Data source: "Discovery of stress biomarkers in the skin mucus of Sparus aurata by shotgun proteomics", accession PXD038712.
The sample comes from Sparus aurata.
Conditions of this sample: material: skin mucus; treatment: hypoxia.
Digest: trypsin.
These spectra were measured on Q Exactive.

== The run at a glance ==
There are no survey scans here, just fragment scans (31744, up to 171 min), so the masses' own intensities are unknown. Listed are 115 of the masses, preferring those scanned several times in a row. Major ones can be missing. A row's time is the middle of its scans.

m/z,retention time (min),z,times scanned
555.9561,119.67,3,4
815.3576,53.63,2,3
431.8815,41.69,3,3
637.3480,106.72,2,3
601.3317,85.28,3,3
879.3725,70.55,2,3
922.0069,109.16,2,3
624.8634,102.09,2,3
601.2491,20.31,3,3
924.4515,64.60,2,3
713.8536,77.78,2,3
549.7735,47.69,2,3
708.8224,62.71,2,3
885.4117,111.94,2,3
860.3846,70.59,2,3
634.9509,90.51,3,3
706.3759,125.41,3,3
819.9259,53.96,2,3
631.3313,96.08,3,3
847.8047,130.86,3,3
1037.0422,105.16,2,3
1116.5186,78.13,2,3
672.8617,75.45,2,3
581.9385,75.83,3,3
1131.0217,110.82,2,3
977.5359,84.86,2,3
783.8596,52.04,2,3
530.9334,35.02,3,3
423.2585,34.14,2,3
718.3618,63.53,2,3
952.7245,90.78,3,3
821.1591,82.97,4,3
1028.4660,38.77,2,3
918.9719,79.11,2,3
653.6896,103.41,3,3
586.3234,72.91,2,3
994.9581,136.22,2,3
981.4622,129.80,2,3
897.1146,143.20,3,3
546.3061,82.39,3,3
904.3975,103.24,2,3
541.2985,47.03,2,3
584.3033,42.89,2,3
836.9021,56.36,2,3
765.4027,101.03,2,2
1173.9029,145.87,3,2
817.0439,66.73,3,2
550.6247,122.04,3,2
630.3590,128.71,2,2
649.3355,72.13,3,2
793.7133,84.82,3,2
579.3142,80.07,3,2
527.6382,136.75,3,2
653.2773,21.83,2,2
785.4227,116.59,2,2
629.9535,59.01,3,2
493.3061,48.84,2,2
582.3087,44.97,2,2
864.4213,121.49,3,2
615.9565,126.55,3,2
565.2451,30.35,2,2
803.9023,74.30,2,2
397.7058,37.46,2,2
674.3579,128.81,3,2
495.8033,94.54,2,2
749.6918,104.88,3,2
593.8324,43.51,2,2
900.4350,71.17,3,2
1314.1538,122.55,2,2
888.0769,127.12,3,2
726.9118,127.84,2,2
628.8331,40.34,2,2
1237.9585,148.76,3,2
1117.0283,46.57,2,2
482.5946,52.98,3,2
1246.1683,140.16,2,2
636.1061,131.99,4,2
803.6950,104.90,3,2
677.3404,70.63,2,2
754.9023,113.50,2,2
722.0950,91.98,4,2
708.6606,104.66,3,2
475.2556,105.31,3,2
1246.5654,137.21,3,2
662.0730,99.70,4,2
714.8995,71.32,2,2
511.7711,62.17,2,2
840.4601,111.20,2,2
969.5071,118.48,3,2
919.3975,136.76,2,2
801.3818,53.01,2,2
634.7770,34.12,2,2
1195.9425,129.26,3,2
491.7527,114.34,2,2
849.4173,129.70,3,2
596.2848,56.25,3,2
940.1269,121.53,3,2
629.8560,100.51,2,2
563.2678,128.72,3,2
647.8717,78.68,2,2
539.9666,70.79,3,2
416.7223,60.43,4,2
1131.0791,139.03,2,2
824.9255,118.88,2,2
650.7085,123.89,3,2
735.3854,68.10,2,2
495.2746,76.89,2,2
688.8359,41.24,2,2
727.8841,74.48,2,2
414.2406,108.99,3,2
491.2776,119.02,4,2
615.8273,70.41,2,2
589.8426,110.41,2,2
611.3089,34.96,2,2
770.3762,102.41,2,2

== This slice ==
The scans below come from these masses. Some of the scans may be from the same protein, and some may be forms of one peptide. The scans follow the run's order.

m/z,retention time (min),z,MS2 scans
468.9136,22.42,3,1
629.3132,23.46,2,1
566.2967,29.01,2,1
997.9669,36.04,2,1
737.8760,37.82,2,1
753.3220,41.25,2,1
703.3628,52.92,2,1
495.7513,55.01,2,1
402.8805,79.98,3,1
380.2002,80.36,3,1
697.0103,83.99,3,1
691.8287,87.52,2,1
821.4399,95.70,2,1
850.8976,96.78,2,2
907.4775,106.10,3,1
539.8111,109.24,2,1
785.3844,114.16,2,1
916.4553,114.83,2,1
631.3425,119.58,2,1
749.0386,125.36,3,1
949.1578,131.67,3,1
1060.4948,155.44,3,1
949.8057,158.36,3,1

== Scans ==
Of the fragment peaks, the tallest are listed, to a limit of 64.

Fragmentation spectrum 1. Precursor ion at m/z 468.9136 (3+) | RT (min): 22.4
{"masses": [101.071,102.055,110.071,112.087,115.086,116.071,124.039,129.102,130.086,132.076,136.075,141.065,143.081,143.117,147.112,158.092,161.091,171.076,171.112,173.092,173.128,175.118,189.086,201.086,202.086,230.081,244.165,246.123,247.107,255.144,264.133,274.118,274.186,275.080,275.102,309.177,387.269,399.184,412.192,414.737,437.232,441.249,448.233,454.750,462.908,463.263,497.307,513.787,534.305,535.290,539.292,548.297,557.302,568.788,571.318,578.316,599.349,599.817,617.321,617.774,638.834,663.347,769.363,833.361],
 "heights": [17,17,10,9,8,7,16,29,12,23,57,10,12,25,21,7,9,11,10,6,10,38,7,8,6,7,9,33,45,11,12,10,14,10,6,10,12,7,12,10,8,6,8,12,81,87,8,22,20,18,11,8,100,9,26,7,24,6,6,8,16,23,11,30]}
Annotation: 175.12 y1 +R; 571.32 y5; 414.74 y7 2+ +TR; 463.26 y8 2+ +P; 513.79 y9 2+ +T; 557.30 y10 2+ +S; 638.83 y11 2+ +Y; 158.09 y1-NH3; 255.14 y2-NH3; 454.75 y8-NH3 2+; 548.30 y10-H2O 2+; 274.12 b2-H2O; 275.10 b2-NH3; 101.07 a1; 264.13 a2; 462.91 parent-H2O 3+; 161.09 internal ST-CO; 171.08 internal ST-H2O; 189.09 internal ST; 112.09 Imm-R-NH3; 136.08 Imm-Y
Likeliest peptide: QYSTPTRPTTPR (0.99)
Source protein: Pre-mRNA cleavage complex 2 protein Pcf11 (pcf11, A0A671UZM2)

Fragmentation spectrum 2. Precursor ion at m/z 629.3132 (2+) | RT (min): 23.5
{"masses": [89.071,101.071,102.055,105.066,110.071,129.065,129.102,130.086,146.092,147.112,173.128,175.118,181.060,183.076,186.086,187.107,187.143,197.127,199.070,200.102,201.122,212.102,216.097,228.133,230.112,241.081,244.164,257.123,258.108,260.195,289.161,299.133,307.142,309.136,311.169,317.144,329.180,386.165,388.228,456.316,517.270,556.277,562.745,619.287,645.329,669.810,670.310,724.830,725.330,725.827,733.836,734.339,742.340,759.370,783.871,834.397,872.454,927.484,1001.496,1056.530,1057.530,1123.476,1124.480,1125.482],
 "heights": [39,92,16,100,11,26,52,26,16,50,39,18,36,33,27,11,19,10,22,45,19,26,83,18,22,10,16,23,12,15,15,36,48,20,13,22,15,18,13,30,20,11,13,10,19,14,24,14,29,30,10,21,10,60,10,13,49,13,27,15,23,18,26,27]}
Annotation: 175.12 y1 +R; 289.16 y2 +N; 388.23 y3 +V; 517.27 y4 +E; 645.33 y5 +Q; 759.37 y6 +N; 872.45 y7 +L; 1001.50 y8 +E; 129.07 b2 +AG; 257.12 b3 +Q; 386.17 b4 +E; 742.34 y6-NH3; 556.28 y9-H2O 2+; 101.07 a2; 102.06 Imm-E
Likeliest peptide: AGQELNQEVNR (0.99)
Source protein: Transcription factor 25 (basic helix-loop-helix) (TCF25, A0A671UXK5)

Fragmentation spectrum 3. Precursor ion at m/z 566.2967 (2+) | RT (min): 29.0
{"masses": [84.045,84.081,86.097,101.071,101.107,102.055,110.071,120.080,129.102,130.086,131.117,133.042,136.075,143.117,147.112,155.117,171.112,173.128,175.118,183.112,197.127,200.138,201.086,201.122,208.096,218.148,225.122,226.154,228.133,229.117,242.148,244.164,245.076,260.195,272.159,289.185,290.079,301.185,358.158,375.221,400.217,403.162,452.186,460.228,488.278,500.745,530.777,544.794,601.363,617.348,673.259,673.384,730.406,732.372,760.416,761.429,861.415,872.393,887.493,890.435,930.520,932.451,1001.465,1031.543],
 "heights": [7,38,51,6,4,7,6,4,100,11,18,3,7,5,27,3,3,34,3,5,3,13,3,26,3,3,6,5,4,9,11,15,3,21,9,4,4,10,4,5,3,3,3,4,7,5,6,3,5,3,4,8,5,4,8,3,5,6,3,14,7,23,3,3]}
Annotation: 147.11 y1 +K; 260.20 y2 +L; 375.22 y3 +D; 617.35 y5 +EL; 732.37 y6 +D; 861.42 y7 +E; 932.45 y8 +A; 530.78 y9 2+ +K; 200.14 b2 +AK; 400.22 b4 +AE; 872.39 b8; 129.10 y1-H2O; 130.09 y1-NH3; 183.11 b2-NH3; 358.16 internal DEL; 84.05 Imm-E-H2O; 84.08 Imm-K-NH3; 86.10 Imm-L/I; 101.11 Imm-K; 102.06 Imm-E
Likeliest peptide: AKAEDELDLK (0.99)
Source protein: SH3 domain containing 21 (sh3d21, A0A671XET6)
Another precursor seems to contribute: TVAVSPGTATVK, 2+, precursor 565.82. Ions: 201.12 b2; 272.16 b3; 673.38 y7; 760.42 y8; 930.52 y10

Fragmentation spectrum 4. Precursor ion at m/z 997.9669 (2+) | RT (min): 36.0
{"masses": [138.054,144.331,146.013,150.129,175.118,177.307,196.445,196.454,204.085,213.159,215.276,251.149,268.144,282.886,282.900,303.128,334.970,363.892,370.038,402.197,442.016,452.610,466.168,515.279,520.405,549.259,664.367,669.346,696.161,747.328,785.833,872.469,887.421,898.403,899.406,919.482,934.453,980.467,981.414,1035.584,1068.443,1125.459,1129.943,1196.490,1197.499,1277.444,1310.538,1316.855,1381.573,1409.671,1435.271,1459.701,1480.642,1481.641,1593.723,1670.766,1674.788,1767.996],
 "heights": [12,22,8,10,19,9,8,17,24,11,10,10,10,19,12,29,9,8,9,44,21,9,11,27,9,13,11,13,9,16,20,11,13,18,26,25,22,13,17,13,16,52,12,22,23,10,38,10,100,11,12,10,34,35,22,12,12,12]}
Annotation: 175.12 y1 +R; 549.26 y5; 981.41 y9; 1068.44 y10 +S; 1125.46 y11 +G; 1196.49 y12 +A; 1310.54 y13 +N; 1381.57 y14 +A; 1480.64 y15 +V; 1593.72 y16 +L; 303.13 b3 +SSQ; 402.20 b4 +V; 515.28 b5 +L; 747.33 y7-H2O; 1674.79 y17-H2O; 213.16 internal VL; 1197.50 y12 isotope; 1481.64 y15 isotope
Likeliest peptide: SSQVLVANAGSSESESSEAR (0.99)
Source protein: Replication timing regulatory factor 1 (rif1, A0A671Z0I9)

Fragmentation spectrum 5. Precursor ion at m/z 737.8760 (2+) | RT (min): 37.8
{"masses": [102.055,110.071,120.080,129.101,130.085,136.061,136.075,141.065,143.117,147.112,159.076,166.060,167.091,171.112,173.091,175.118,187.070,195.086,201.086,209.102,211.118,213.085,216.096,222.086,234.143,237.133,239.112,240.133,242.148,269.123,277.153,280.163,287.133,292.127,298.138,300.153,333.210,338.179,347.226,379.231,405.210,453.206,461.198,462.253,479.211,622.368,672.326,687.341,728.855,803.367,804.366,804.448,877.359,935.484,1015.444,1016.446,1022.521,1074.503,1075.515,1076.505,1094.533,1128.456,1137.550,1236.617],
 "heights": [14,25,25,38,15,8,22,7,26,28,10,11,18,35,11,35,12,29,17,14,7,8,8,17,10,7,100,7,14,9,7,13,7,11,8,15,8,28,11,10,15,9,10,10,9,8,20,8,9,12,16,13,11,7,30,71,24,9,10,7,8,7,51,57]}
Annotation: 175.12 y1 +R; 804.45 y7; 935.48 y8 +M; 1022.52 y9 +S; 1137.55 y10 +D; 1236.62 y11 +V; 687.34 y12 2+ +H; 239.11 b2 +TH; 338.18 b3 +V; 453.21 b4 +D; 211.12 a2; 728.86 parent-H2O 2+; 110.07 Imm-H
Likeliest peptide: THVDSMTSQTLVR (0.90)
Source protein: Multifunctional protein CAD (CAD, A0A671UB43)

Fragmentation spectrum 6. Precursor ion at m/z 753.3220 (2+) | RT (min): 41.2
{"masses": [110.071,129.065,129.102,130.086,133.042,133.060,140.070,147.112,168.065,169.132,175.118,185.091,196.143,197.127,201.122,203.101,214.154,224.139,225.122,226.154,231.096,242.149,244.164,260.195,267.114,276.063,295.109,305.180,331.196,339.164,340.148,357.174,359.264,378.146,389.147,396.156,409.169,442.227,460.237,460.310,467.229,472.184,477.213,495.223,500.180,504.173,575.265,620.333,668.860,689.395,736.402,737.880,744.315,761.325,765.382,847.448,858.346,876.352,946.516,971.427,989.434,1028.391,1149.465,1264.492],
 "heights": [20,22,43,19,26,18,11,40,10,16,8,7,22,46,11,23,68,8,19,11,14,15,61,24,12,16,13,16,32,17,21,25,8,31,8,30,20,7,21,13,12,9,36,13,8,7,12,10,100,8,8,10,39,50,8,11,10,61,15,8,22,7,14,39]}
Annotation: 147.11 y1 +K; 244.16 y2 +P; 331.20 y3 +S; 460.24 y4 +E; 575.27 y5 +D; 761.33 y7 +GE; 876.35 y8 +D; 989.43 y9 +L; 495.22 y9 2+; 1149.47 y10 +C[Carbamidomethyl]; 1264.49 y11 +D; 242.15 b2 +QI; 357.17 b3 +D; 129.10 y1-H2O; 130.09 y1-NH3; 226.15 y2-H2O; 442.23 y4-H2O; 858.35 y8-H2O; 971.43 y9-H2O; 224.14 b2-H2O; 225.12 b2-NH3; 339.16 b3-H2O; 340.15 b3-NH3; 500.18 b4-NH3; 1028.39 b9-H2O; 214.15 a2; 744.32 parent-H2O 2+; 185.09 internal SP; 276.06 internal DC[Carbamidomethyl]; 389.15 internal IDC[Carbamidomethyl]; 504.17 internal DC[Carbamidomethyl]LD; 133.04 Imm-C(cam)
Likeliest peptide: QIDC[Carbamidomethyl]LDGEDESPK (0.99)
Source protein: trypsin (LOC115589972, A0A671UCY9)

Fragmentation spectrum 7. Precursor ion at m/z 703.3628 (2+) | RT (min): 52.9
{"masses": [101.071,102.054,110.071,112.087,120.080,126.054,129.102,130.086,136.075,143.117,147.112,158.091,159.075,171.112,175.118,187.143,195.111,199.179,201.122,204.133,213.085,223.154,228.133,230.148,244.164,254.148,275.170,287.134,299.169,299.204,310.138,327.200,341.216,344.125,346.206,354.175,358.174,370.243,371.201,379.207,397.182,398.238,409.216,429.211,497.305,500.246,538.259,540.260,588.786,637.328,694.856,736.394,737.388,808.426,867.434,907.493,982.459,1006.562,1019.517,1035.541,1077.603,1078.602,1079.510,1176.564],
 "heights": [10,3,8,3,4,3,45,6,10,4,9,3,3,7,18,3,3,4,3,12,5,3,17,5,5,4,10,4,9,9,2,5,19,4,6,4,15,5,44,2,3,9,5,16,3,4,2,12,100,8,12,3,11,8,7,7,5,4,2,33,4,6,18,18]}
Annotation: 175.12 y1 +R; 409.22 y3 +AY; 538.26 y4 +E; 637.33 y5 +V; 736.39 y6 +V; 867.43 y7 +M; 982.46 y8 +D; 1079.51 y9 +P; 540.26 y9 2+; 1176.56 y10 +P; 588.79 y10 2+; 230.15 b2 +TK; 327.20 b3 +P; 158.09 y1-NH3; 299.20 a3; 310.14 internal PPD; 344.13 internal PDM; 102.05 Imm-E; 112.09 Imm-R-NH3; 136.08 Imm-Y
Likeliest peptide: TKPPDMVVEAYR (0.99)
Source protein: Pyridoxal phosphate homeostasis protein (PLPBP, A0A671TTM1)

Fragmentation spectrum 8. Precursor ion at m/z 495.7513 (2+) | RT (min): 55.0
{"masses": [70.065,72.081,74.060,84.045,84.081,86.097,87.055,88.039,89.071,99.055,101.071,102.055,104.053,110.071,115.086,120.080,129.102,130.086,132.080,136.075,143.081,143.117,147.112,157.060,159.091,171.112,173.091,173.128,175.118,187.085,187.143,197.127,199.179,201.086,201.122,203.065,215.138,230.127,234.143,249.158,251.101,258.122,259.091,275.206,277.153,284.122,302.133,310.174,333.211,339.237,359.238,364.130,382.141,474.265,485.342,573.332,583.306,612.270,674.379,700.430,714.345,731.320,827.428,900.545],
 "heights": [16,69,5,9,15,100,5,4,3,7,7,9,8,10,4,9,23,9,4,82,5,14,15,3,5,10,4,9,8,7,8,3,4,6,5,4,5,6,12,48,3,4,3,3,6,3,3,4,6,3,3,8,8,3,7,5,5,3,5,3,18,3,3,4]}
Annotation: 147.11 y1 +K; 234.14 y2 +S; 333.21 y3 +V; 583.31 y5 +SY; 714.35 y6 +M; 827.43 y7 +I; 277.15 b2 +YI; 129.10 y1-H2O; 130.09 y1-NH3; 249.16 a2; 251.10 internal SY; 364.13 internal MSY-H2O; 382.14 internal MSY; 72.08 Imm-V; 84.08 Imm-K-NH3; 86.10 Imm-L/I; 104.05 Imm-M; 136.08 Imm-Y
Likeliest peptide: YIMSYVSK (0.99)
Source protein: Osteoclast-stimulating factor 1 (myo1eb, A0A671UE07)

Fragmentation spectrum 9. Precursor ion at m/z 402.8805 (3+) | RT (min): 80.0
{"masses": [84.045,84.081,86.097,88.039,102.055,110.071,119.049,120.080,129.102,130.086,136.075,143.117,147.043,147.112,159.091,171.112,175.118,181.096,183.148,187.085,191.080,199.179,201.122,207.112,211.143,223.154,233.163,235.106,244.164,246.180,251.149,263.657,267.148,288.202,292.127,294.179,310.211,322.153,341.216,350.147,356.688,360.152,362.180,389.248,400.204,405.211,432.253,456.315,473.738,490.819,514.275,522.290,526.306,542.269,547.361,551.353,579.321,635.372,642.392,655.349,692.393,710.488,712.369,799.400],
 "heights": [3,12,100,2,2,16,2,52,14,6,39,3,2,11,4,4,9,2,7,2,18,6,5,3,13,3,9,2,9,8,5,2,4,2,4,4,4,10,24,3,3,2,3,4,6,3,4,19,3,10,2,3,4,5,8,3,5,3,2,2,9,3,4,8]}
Annotation: 175.12 y1 +R; 288.20 y2 +I; 389.25 y3 +T; 526.31 y4 +H; 263.66 y4 2+; 655.35 y5 +E; 712.37 y6 +G; 356.69 y6 2+; 799.40 y7 +S; 400.20 y7 2+; 473.74 y8 2+ +F; 233.16 a2; 207.11 internal FS-CO; 235.11 internal FS; 84.05 Imm-E-H2O; 86.10 Imm-L/I; 102.06 Imm-E; 110.07 Imm-H; 120.08 Imm-F
Likeliest peptide: LFFSGEHTIR (0.99)
Source protein: Lysine-specific histone demethylase (KDM1A, A0A671V9X6)
Another precursor seems to contribute: YQIHIPLPPK, 3+, precursor 402.57. Ions: 147.11 y1; 244.16 y2; 292.13 b2; 341.22 y3; 405.21 b3; 542.27 b4; 551.35 y5

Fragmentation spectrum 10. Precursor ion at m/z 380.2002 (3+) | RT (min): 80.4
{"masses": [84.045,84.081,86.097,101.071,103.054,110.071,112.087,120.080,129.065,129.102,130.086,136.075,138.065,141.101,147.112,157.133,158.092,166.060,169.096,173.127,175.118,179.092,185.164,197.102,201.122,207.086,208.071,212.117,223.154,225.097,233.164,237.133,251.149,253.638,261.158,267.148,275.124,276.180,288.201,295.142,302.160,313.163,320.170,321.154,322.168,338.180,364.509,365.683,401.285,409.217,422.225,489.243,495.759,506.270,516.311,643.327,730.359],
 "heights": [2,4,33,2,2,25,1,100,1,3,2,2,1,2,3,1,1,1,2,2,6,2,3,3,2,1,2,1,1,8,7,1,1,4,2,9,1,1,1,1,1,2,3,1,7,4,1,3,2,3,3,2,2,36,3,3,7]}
Annotation: 175.12 y1 +R; 338.18 y2 +Y; 409.22 y3 +A; 506.27 y4 +P; 253.64 y4 2+; 643.33 y5 +H; 322.17 y5 2+; 730.36 y6 +S; 365.68 y6 2+; 422.23 y7 2+ +L; 495.76 y8 2+ +F; 295.14 b2 +FF; 158.09 y1-NH3; 320.17 y2-H2O; 321.15 y2-NH3; 489.24 y4-NH3; 267.15 a2; 141.10 internal PA-CO; 169.10 internal PA; 173.13 internal LS-CO; 197.10 internal SH-CO; 201.12 internal LS; 207.09 internal SH-H2O; 225.10 internal SH; 233.16 internal FL-CO; 261.16 internal FL; 86.10 Imm-L/I; 110.07 Imm-H; 112.09 Imm-R-NH3; 120.08 Imm-F; 136.08 Imm-Y
Likeliest peptide: FFLSHPAYR picked at isotope +1 (0.90)
Source protein: Dynamin-2 (DNM2, A0A671YUL6)

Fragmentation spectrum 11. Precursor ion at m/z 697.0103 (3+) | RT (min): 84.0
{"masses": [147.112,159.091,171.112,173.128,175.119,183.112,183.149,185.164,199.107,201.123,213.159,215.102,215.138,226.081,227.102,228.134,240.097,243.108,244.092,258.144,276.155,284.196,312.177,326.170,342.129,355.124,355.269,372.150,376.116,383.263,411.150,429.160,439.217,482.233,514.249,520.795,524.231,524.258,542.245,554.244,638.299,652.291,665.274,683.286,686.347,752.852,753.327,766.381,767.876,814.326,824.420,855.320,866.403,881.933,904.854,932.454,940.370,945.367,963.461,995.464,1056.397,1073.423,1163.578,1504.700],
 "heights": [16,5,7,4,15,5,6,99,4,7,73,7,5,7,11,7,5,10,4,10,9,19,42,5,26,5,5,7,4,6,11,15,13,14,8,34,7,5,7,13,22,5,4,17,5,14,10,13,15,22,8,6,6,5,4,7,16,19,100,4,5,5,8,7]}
Annotation: 175.12 y1 +R; 312.18 y2 +H; 524.26 y4 +PD; 638.30 y5 +N; 753.33 y6 +D; 866.40 y7 +L; 963.46 y8 +P; 482.23 y8 2+; 1163.58 y10 +SI; 1504.70 y13 +PED; 752.85 y13 2+; 213.16 b2 +LV; 995.46 b10-H2O; 185.16 a2; 171.11 internal TP-CO; 173.13 internal SI-CO; 183.11 internal SI-H2O; 199.11 internal TP; 201.12 internal SI; 215.10 internal VD; 227.10 internal PE; 326.17 internal PLD; 342.13 internal PED; 429.16 internal PEDS; 542.25 internal PEDSI; 652.29 internal PLDNPD
Likeliest peptide: LVVDGTPEDSIPLDNPDHR (0.99)
Source protein: Multifunctional protein CAD (CAD, A0A671UB43)
Another precursor seems to contribute: VLAVNQENEQM[Oxidation]MEDYEK, 3+, precursor 695.98. Ions: 147.11 y1; 276.16 y2; 284.20 b3; 383.26 b4; 439.22 y3; 554.24 y4; 683.29 y5; 814.33 y6

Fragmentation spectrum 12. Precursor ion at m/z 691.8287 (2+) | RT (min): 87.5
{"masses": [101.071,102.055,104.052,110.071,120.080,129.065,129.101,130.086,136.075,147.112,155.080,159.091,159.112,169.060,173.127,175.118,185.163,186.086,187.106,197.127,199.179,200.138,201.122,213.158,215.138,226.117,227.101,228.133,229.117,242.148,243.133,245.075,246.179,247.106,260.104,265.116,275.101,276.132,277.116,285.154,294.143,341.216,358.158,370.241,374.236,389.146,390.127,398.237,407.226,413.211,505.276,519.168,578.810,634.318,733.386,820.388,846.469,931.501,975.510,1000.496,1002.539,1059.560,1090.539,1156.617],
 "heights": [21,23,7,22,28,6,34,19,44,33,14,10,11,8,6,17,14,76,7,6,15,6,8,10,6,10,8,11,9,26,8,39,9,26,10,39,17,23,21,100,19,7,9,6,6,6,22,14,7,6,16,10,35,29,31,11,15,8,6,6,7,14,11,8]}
Annotation: 147.11 y1 +K; 246.18 y2 +V; 374.24 y3 +Q; 505.28 y4 +M; 634.32 y5 +E; 733.39 y6 +V; 846.47 y7 +L; 975.51 y8 +E; 1090.54 y9 +D; 129.10 y1-H2O; 130.09 y1-NH3; 275.10 b2-H2O; 390.13 b3-H2O; 519.17 b4-H2O; 102.06 a1; 265.12 a2; 358.16 internal DEL; 389.15 internal EMQ; 101.07 Imm-Q; 104.05 Imm-M; 136.08 Imm-Y
Likeliest peptide: EYDELVEMQVK (0.99)
Source protein: Lysine-specific histone demethylase (KDM1A, A0A671V9X6)
Another precursor seems to contribute: LIPGAGATEIELAK, 2+, precursor 691.90. Ions: 931.50 y9; 1002.54 y10; 1059.56 y11; 1156.62 y12

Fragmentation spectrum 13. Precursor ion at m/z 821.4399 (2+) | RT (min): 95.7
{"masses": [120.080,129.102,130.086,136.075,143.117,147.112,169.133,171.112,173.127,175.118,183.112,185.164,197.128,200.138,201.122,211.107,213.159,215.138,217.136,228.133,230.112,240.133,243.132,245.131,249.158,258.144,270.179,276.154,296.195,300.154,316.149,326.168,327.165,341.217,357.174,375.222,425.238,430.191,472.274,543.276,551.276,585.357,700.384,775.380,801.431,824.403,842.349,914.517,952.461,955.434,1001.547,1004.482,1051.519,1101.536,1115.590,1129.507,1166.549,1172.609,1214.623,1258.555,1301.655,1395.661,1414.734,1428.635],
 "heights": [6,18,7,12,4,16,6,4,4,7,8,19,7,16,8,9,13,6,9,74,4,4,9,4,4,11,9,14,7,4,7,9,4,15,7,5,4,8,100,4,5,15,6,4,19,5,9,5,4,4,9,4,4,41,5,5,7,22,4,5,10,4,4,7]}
Annotation: 147.11 y1 +K; 276.15 y2 +E; 375.22 y3 +V; 472.27 y4 +P; 585.36 y5 +I; 700.38 y6 +D; 801.43 y7 +T; 914.52 y8 +I; 1001.55 y9 +S; 1115.59 y10 +N; 1172.61 y11 +G; 1301.66 y12 +E; 1414.73 y13 +L; 228.13 b2 +IN; 341.22 b3 +L; 129.10 y1-H2O; 130.09 y1-NH3; 258.14 y2-H2O; 211.11 b2-NH3; 200.14 a2; 169.13 internal PV-CO; 173.13 internal SI-CO; 183.11 internal SI-H2O; 197.13 internal PV; 201.12 internal SI; 215.14 internal IT; 243.13 internal LE; 300.15 internal LEG; 326.17 internal DIP; 357.17 internal NLE; 425.24 internal DIPV
Likeliest peptide: INLEGNSITDIPVEK (0.99)
Source protein: Leucine rich repeat containing 20 (LRRC20, A0A671XYZ0)

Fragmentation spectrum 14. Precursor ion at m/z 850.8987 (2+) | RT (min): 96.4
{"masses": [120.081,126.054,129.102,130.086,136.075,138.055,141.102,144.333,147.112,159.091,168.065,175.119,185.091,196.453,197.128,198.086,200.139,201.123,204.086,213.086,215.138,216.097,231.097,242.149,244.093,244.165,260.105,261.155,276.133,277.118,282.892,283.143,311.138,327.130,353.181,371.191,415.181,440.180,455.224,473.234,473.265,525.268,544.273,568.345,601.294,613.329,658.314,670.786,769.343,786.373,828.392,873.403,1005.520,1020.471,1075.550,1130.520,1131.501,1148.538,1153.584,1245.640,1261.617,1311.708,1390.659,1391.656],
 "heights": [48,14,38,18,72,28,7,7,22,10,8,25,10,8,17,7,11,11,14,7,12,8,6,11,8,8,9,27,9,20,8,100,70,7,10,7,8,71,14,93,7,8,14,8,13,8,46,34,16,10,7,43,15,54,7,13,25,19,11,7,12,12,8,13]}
Annotation: 147.11 y1 +K; 261.16 y3 +GG; 473.23 y5 +PD; 544.27 y6 +A; 601.29 y7 +G; 658.31 y8 +G; 786.37 y9 +Q; 873.40 y10 +S; 1020.47 y11 +F; 1148.54 y12 +Q; 1261.62 y13 +I; 1390.66 y14 +E; 311.14 b2 +YF; 440.18 b3 +E; 828.39 b6 +IQF; 129.10 y1-H2O; 130.09 y1-NH3; 455.22 y5-H2O; 769.34 y9-NH3; 1130.52 y12-H2O; 1131.50 y12-NH3; 283.14 a2; 185.09 internal PD-CO; 198.09 internal SQ-H2O; 213.09 internal PD; 216.10 internal SQ; 242.15 internal IQ; 276.13 internal QF; 277.12 internal FE; 327.13 internal PDGG; 353.18 internal EIQ-H2O; 371.19 internal EIQ; 120.08 Imm-F; 136.08 Imm-Y; 1391.66 y14 isotope
Likeliest peptide: YFEIQFSQGGAPDGGK (0.99)
Source protein: Osteoclast-stimulating factor 1 (myo1eb, A0A671UE07)

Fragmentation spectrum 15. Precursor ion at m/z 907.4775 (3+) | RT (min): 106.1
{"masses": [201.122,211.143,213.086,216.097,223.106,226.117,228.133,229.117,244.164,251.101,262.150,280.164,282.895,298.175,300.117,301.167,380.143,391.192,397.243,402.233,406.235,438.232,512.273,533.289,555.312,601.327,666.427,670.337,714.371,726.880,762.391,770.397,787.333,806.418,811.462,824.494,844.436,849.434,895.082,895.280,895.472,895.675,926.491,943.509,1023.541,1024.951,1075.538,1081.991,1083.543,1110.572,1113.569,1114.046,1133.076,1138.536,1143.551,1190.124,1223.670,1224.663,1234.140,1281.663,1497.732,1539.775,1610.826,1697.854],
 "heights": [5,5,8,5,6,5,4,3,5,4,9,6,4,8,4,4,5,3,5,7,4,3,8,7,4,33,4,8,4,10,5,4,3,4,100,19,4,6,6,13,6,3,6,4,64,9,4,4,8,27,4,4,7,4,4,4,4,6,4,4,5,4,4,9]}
Annotation: 262.15 y2 +SR; 391.19 y3 +E; 601.33 y5 +PI; 301.17 y5 2+; 811.46 y7 +PL; 406.24 y7 2+; 926.49 y8 +D; 1023.54 y9 +P; 512.27 y9 2+; 1110.57 y10 +S; 1083.54 y19 2+; 1133.08 y20 2+ +V; 1281.66 y23 2+ +PSL; 555.31 b6; 824.49 b8 +LR; 1223.67 b12; 1497.73 b14 +C[Carbamidomethyl]N; 1610.83 b15 +L; 1697.85 b16 +S; 849.43 b16 2+; 438.23 b5-H2O; 228.13 a3; 201.12 internal SL; 211.14 internal PL; 213.09 internal PD; 216.10 internal SQ; 280.16 internal PSL-H2O; 298.18 internal PSL; 300.12 internal SPD; 397.24 internal PSLV; 666.43 internal PSLVLR
Likeliest peptide: ASPSLVLRPSQSC[Carbamidomethyl]NLSPDPLPIESR (0.90)
Source protein: Si:ch73-173p19.1 (si:ch73-173p19.1, A0A671YFL1)

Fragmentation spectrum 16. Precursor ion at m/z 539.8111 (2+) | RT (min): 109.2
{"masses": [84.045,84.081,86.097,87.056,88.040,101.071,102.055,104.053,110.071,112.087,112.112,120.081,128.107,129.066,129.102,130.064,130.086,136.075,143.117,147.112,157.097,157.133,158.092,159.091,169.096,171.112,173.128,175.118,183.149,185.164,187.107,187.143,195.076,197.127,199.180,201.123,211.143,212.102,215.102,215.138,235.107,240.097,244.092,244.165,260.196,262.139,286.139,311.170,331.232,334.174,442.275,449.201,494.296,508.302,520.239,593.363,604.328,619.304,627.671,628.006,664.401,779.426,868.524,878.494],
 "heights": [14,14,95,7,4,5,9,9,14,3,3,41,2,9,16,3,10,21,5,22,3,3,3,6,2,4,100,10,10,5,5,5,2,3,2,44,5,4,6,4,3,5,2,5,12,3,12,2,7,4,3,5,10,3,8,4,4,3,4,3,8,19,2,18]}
Annotation: 147.11 y1 +K; 260.20 y2 +L; 331.23 y3 +A; 494.30 y4 +Y; 593.36 y5 +V; 664.40 y6 +A; 779.43 y7 +D; 878.49 y8 +V; 201.12 b2 +SL; 129.10 y1-H2O; 130.09 y1-NH3; 173.13 a2; 143.12 internal AV-CO; 171.11 internal AV; 187.11 internal VD-CO; 215.10 internal VD; 235.11 internal YA; 286.14 internal VDA; 334.17 internal AVY; 449.20 internal DAVY; 84.08 Imm-K-NH3; 86.10 Imm-L/I; 88.04 Imm-D; 136.08 Imm-Y
Likeliest peptide: SLVDAVYALK (0.99)
Source protein: Rac/Cdc42 guanine nucleotide exchange factor 6 (ARHGEF6, A0A671UXJ8)

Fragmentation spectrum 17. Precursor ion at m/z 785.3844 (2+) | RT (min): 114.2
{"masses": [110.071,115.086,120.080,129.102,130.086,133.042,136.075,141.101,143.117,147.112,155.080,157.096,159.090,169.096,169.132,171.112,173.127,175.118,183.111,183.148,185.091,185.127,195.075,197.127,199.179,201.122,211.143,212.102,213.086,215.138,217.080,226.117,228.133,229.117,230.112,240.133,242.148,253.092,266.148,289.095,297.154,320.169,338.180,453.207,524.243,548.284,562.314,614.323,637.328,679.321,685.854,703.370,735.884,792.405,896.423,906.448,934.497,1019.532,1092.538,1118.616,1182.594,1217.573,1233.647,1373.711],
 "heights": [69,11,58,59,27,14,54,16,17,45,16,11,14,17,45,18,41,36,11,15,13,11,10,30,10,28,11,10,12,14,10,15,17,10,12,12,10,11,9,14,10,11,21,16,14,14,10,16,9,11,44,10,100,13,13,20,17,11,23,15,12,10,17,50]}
Annotation: 147.11 y1 +K; 548.28 y4 +C[Carbamidomethyl]QI; 679.32 y5 +M; 792.41 y6 +L; 906.45 y7 +N; 1019.53 y8 +L; 1182.59 y9 +Y; 171.11 b2 +VA; 228.13 b3 +G; 129.10 y1-H2O; 130.09 y1-NH3; 143.12 a2; 133.04 Imm-C(cam); 136.08 Imm-Y
Likeliest peptide: VAGC[Carbamidomethyl]YLNLMC[Carbamidomethyl]QIK (0.99)
Source protein: Rac/Cdc42 guanine nucleotide exchange factor 6 (ARHGEF6, A0A671UXJ8)
Another precursor seems to contribute: SLHDALC[Carbamidomethyl]VLSQTVK, 2+, precursor 785.92. Ions: 201.12 b2; 338.18 b3; 453.21 b4; 524.24 b5; 562.31 y5; 637.33 b6; 896.42 b8; 934.50 y8; 1118.62 y10; 1233.65 y11

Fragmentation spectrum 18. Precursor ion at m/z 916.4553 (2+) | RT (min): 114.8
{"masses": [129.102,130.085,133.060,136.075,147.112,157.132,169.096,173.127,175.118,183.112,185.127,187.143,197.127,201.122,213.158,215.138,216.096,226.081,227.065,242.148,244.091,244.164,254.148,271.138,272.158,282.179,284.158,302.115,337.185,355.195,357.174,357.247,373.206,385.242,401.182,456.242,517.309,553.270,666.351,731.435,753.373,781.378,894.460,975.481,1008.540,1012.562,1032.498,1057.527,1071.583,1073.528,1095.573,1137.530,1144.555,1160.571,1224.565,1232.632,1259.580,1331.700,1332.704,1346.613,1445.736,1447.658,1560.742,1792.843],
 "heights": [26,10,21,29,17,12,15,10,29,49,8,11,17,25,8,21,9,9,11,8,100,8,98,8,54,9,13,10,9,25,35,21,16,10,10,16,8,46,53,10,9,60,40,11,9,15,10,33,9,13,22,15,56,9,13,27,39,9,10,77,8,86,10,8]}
Annotation: 175.12 y1 +R; 553.27 y4 +SQY; 666.35 y5 +I; 781.38 y6 +D; 894.46 y7 +I; 1057.53 y8 +Y; 1144.56 y9 +S; 1259.58 y10 +D; 1346.61 y11 +S; 1447.66 y12 +T; 1560.74 y13 +L; 201.12 b2 +LS; 272.16 b3 +A; 385.24 b4 +L; 183.11 b2-H2O; 254.15 b3-H2O; 173.13 a2; 244.16 a3; 357.25 a4; 157.13 internal AL-CO; 185.13 internal AL; 187.14 internal LT-CO; 197.13 internal LT-H2O; 215.14 internal LT; 216.10 internal SQ; 373.21 internal SALT; 136.08 Imm-Y
Likeliest peptide: LSALTSDSYIDISQYR (0.99)
Source protein: Nuclear cap-binding protein subunit 2 (NCBP2, A0A671YRP7)
Another precursor seems to contribute: DQIVMVNGVSMENVHSNYTIQTLR, 3+, precursor 916.79. Ions: 244.09 b2; 357.17 b3; 456.24 b4; 517.31 y4; 731.44 y6; 1008.54 y8; 1095.57 y9; 1232.63 y10; 1331.70 y11; 1445.74 y12; 1792.84 y15

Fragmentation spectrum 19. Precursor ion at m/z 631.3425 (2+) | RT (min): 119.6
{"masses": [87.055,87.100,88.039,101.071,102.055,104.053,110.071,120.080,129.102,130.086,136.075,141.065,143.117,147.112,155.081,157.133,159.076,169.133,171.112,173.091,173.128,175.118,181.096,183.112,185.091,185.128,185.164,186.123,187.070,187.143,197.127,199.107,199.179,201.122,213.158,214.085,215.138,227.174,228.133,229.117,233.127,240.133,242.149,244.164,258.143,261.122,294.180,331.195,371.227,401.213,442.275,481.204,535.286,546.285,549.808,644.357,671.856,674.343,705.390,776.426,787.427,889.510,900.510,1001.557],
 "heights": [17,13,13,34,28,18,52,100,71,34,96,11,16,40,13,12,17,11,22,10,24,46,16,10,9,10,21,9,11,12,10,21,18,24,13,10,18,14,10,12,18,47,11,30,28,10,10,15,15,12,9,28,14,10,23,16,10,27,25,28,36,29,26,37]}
Annotation: 175.12 y1 +R; 546.29 y4 +ELE; 674.34 y5 +Q; 787.43 y6 +L; 900.51 y7 +L; 1001.56 y8 +T; 549.81 y9 2+ +P; 261.12 b2 +YP; 233.13 a2; 101.07 Imm-Q; 102.06 Imm-E; 136.08 Imm-Y
Likeliest peptide: YPTLLQELER (0.99)
Source protein: Rac/Cdc42 guanine nucleotide exchange factor 6 (ARHGEF6, A0A671UXJ8)

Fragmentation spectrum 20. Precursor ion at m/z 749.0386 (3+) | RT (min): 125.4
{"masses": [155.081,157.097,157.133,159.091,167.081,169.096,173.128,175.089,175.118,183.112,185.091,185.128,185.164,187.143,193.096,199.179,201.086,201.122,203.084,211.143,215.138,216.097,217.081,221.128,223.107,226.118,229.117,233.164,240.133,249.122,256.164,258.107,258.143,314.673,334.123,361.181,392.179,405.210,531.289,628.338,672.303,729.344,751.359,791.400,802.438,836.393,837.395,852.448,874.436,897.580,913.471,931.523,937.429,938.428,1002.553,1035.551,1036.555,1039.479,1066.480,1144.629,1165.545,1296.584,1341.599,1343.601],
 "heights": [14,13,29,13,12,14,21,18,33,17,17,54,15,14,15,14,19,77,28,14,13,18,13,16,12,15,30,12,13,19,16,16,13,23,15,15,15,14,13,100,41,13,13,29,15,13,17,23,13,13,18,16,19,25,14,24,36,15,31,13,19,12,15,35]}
Annotation: 836.39 y8; 1343.60 y13; 672.30 y13 2+; 185.13 b2 +LA; 256.16 b3 +A; 157.13 a2
Likeliest peptide: LAAEGVTFIGPDTHAIMAMGDK (0.60)
Source protein: Propionyl-CoA carboxylase alpha chain, mitochondrial (PCCA, A0A671W3Z5), if the peptide is right

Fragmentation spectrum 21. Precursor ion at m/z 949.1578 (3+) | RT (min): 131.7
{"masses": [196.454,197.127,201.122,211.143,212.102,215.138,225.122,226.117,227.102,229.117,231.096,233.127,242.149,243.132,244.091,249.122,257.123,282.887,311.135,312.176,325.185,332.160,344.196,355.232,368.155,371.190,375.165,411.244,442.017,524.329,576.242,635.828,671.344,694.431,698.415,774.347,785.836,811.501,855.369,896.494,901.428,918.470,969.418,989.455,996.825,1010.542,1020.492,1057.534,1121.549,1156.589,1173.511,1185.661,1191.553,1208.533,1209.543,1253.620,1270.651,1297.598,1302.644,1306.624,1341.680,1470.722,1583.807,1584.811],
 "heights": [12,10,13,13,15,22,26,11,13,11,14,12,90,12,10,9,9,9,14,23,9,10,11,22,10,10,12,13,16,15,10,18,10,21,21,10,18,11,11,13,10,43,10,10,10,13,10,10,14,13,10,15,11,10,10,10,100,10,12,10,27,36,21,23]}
Annotation: 312.18 y2 +HR; 411.24 y3 +V; 524.33 y4 +L; 694.43 y6 +AV; 896.49 y8 +SD; 1010.54 y9 +N; 1270.65 y11 +PY; 635.83 y11 2+; 1341.68 y12 +A; 671.34 y12 2+; 1470.72 y13 +E; 1583.81 y14 +L; 1121.55 y20 2+; 242.15 b2 +IQ; 355.23 b3 +L; 1253.62 y11-NH3; 225.12 b2-NH3; 197.13 internal LT-H2O; 215.14 internal LT; 231.10 internal ET; 243.13 internal LE; 249.12 internal TF; 257.12 internal QQ; 332.16 internal APY; 371.19 internal QLE; 375.17 internal PYN; 1584.81 y14 isotope
Likeliest peptide: IQLTFETTAQQLEAPYNSDAVLVHR picked at isotope +1 (0.95)
Source protein: Lysine-specific histone demethylase (KDM1A, A0A671V9X6)

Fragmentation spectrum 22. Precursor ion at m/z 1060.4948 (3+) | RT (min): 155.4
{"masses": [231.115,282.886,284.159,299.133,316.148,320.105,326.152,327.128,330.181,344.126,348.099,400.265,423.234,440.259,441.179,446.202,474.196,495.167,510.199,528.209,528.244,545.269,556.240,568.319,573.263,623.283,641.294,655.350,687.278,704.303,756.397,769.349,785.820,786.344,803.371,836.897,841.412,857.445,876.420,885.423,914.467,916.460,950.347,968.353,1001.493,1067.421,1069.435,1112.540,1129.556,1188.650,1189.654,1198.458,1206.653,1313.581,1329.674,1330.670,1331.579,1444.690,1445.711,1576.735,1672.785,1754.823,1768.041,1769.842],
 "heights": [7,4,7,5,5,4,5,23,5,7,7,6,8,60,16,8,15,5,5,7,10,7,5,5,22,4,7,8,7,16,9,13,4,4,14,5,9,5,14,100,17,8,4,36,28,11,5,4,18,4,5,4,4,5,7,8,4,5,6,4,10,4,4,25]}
Annotation: 440.26 y4; 568.32 y5 +Q; 655.35 y6 +S; 756.40 y7 +T; 857.45 y8 +T; 914.47 y9 +G; 1001.49 y10 +S; 1129.56 y11 +Q; 1329.67 y13 +SL; 1444.69 y14 +D; 1672.79 y16 +PM; 836.90 y16 2+; 1769.84 y17 +P; 885.42 y17 2+; 348.10 b3 +C[Pyro-carbamidomethyl]GF; 495.17 b4 +F; 968.35 b8; 1067.42 b9 +V; 1198.46 b10 +M; 423.23 y4-NH3; 1112.54 y11-NH3; 876.42 y17-H2O 2+; 950.35 b8-H2O; 320.11 a3; 231.12 internal VM; 316.15 internal DSL; 326.15 internal PPM; 327.13 internal PDN; 330.18 internal VMV; 344.13 internal PMD; 441.18 internal PPMD; 474.20 internal FPDN; 528.21 internal PPMDS; 573.26 internal PDNFV; 641.29 internal PPMDSL; 704.30 internal PDNFVM; 1330.67 y13 isotope
Likeliest peptide: C[Pyro-carbamidomethyl]GFFPDNFVMVIPPMDSLQSGTTSQPPAR (0.70)
Source protein: SH3 domain containing 21 (sh3d21, A0A671XET6), if the peptide is right

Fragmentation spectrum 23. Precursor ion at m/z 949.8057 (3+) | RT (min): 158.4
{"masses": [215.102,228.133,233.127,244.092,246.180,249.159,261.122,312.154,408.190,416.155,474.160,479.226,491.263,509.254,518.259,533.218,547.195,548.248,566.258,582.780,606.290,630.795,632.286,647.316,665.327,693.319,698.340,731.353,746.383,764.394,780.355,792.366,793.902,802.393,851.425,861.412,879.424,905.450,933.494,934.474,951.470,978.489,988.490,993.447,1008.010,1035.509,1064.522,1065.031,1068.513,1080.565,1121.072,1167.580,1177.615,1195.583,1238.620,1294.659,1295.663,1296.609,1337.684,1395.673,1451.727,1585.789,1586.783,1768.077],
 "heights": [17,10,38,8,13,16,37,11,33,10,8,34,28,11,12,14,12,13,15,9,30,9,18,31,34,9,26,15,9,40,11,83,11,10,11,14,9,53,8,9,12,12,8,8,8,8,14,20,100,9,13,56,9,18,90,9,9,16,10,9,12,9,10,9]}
Annotation: 246.18 y2 +VK; 491.26 y4 +NM; 606.29 y5 +D; 792.37 y6 +W; 905.45 y7 +I; 1068.51 y8 +Y; 1167.58 y9 +V; 1238.62 y10 +A; 1337.68 y11 +V; 1451.73 y12 +N; 215.10 b2 +DV; 312.15 b3 +P; 693.32 b6 +YFA; 780.36 b7 +S; 879.42 b8 +V; 978.49 b9 +V; 861.41 b8-H2O; 665.33 a6; 851.43 a8; 233.13 internal PY-CO; 244.09 internal EN; 261.12 internal PY; 408.19 internal PYF; 416.16 internal WDN; 479.23 internal PYFA; 547.20 internal WDNM; 566.26 internal PYFAS
Likeliest peptide: DVPYFASVVSTTENVAVYIWDNMVK (0.99)
Source protein: 6-pyruvoyl tetrahydrobiopterin synthase (PTS, A0A671V752)

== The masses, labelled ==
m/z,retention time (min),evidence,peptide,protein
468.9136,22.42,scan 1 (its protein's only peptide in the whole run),QYSTPTRPTTPR,pcf11 (rests on one peptide)
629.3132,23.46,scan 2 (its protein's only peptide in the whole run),AGQELNQEVNR,TCF25 (rests on one peptide)
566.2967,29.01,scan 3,AKAEDELDLK,sh3d21
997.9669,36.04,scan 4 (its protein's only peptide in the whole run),SSQVLVANAGSSESESSEAR,rif1 (rests on one peptide)
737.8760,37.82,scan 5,THVDSMTSQTLVR,CAD
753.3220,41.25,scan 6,QIDC[Carbamidomethyl]LDGEDESPK,trypsin (A0A671UCY9)
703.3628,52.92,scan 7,TKPPDMVVEAYR,PLPBP
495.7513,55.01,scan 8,YIMSYVSK,myo1eb
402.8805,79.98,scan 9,LFFSGEHTIR,KDM1A
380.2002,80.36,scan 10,FFLSHPAYR picked at isotope +1,DNM2
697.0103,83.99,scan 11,LVVDGTPEDSIPLDNPDHR,CAD
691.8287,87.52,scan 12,EYDELVEMQVK,KDM1A
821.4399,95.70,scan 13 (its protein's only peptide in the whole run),INLEGNSITDIPVEK,LRRC20 (rests on one peptide)
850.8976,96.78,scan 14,YFEIQFSQGGAPDGGK,myo1eb
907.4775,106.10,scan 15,ASPSLVLRPSQSC[Carbamidomethyl]NLSPDPLPIESR,si:ch73-173p19.1
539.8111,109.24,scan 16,SLVDAVYALK,ARHGEF6
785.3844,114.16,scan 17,VAGC[Carbamidomethyl]YLNLMC[Carbamidomethyl]QIK,ARHGEF6
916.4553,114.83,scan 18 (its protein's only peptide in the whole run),LSALTSDSYIDISQYR,NCBP2 (rests on one peptide)
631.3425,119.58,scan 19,YPTLLQELER,ARHGEF6
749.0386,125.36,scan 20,LAAEGVTFIGPDTHAIMAMGDK (uncertain),"PCCA, if the peptide is right"
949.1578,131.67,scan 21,IQLTFETTAQQLEAPYNSDAVLVHR picked at isotope +1,KDM1A
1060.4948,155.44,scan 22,C[Pyro-carbamidomethyl]GFFPDNFVMVIPPMDSLQSGTTSQPPAR (uncertain),"sh3d21, if the peptide is right"
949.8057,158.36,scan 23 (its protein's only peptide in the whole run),DVPYFASVVSTTENVAVYIWDNMVK,PTS (rests on one peptide)

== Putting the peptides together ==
- Scans 5 and 11: 2 peptides of Multifunctional protein CAD (CAD, A0A671UB43). These scans cover residues 141-159 and 1455-1467 of its 2224 residues.
- Scans 8 and 14: 2 peptides of Osteoclast-stimulating factor 1 (myo1eb, A0A671UE07). These scans cover residues 122-129 and 171-186 of its 1109 residues.
- Scans 9, 12 and 21: 3 peptides of Lysine-specific histone demethylase (KDM1A, A0A671V9X6). These scans cover residues 228-252, 494-504 and 797-806 of its 858 residues.
- Scans 16, 17 and 19: 3 peptides of Rac/Cdc42 guanine nucleotide exchange factor 6 (ARHGEF6, A0A671UXJ8). These scans cover residues 277-289, 344-353 and 684-693 of its 741 residues.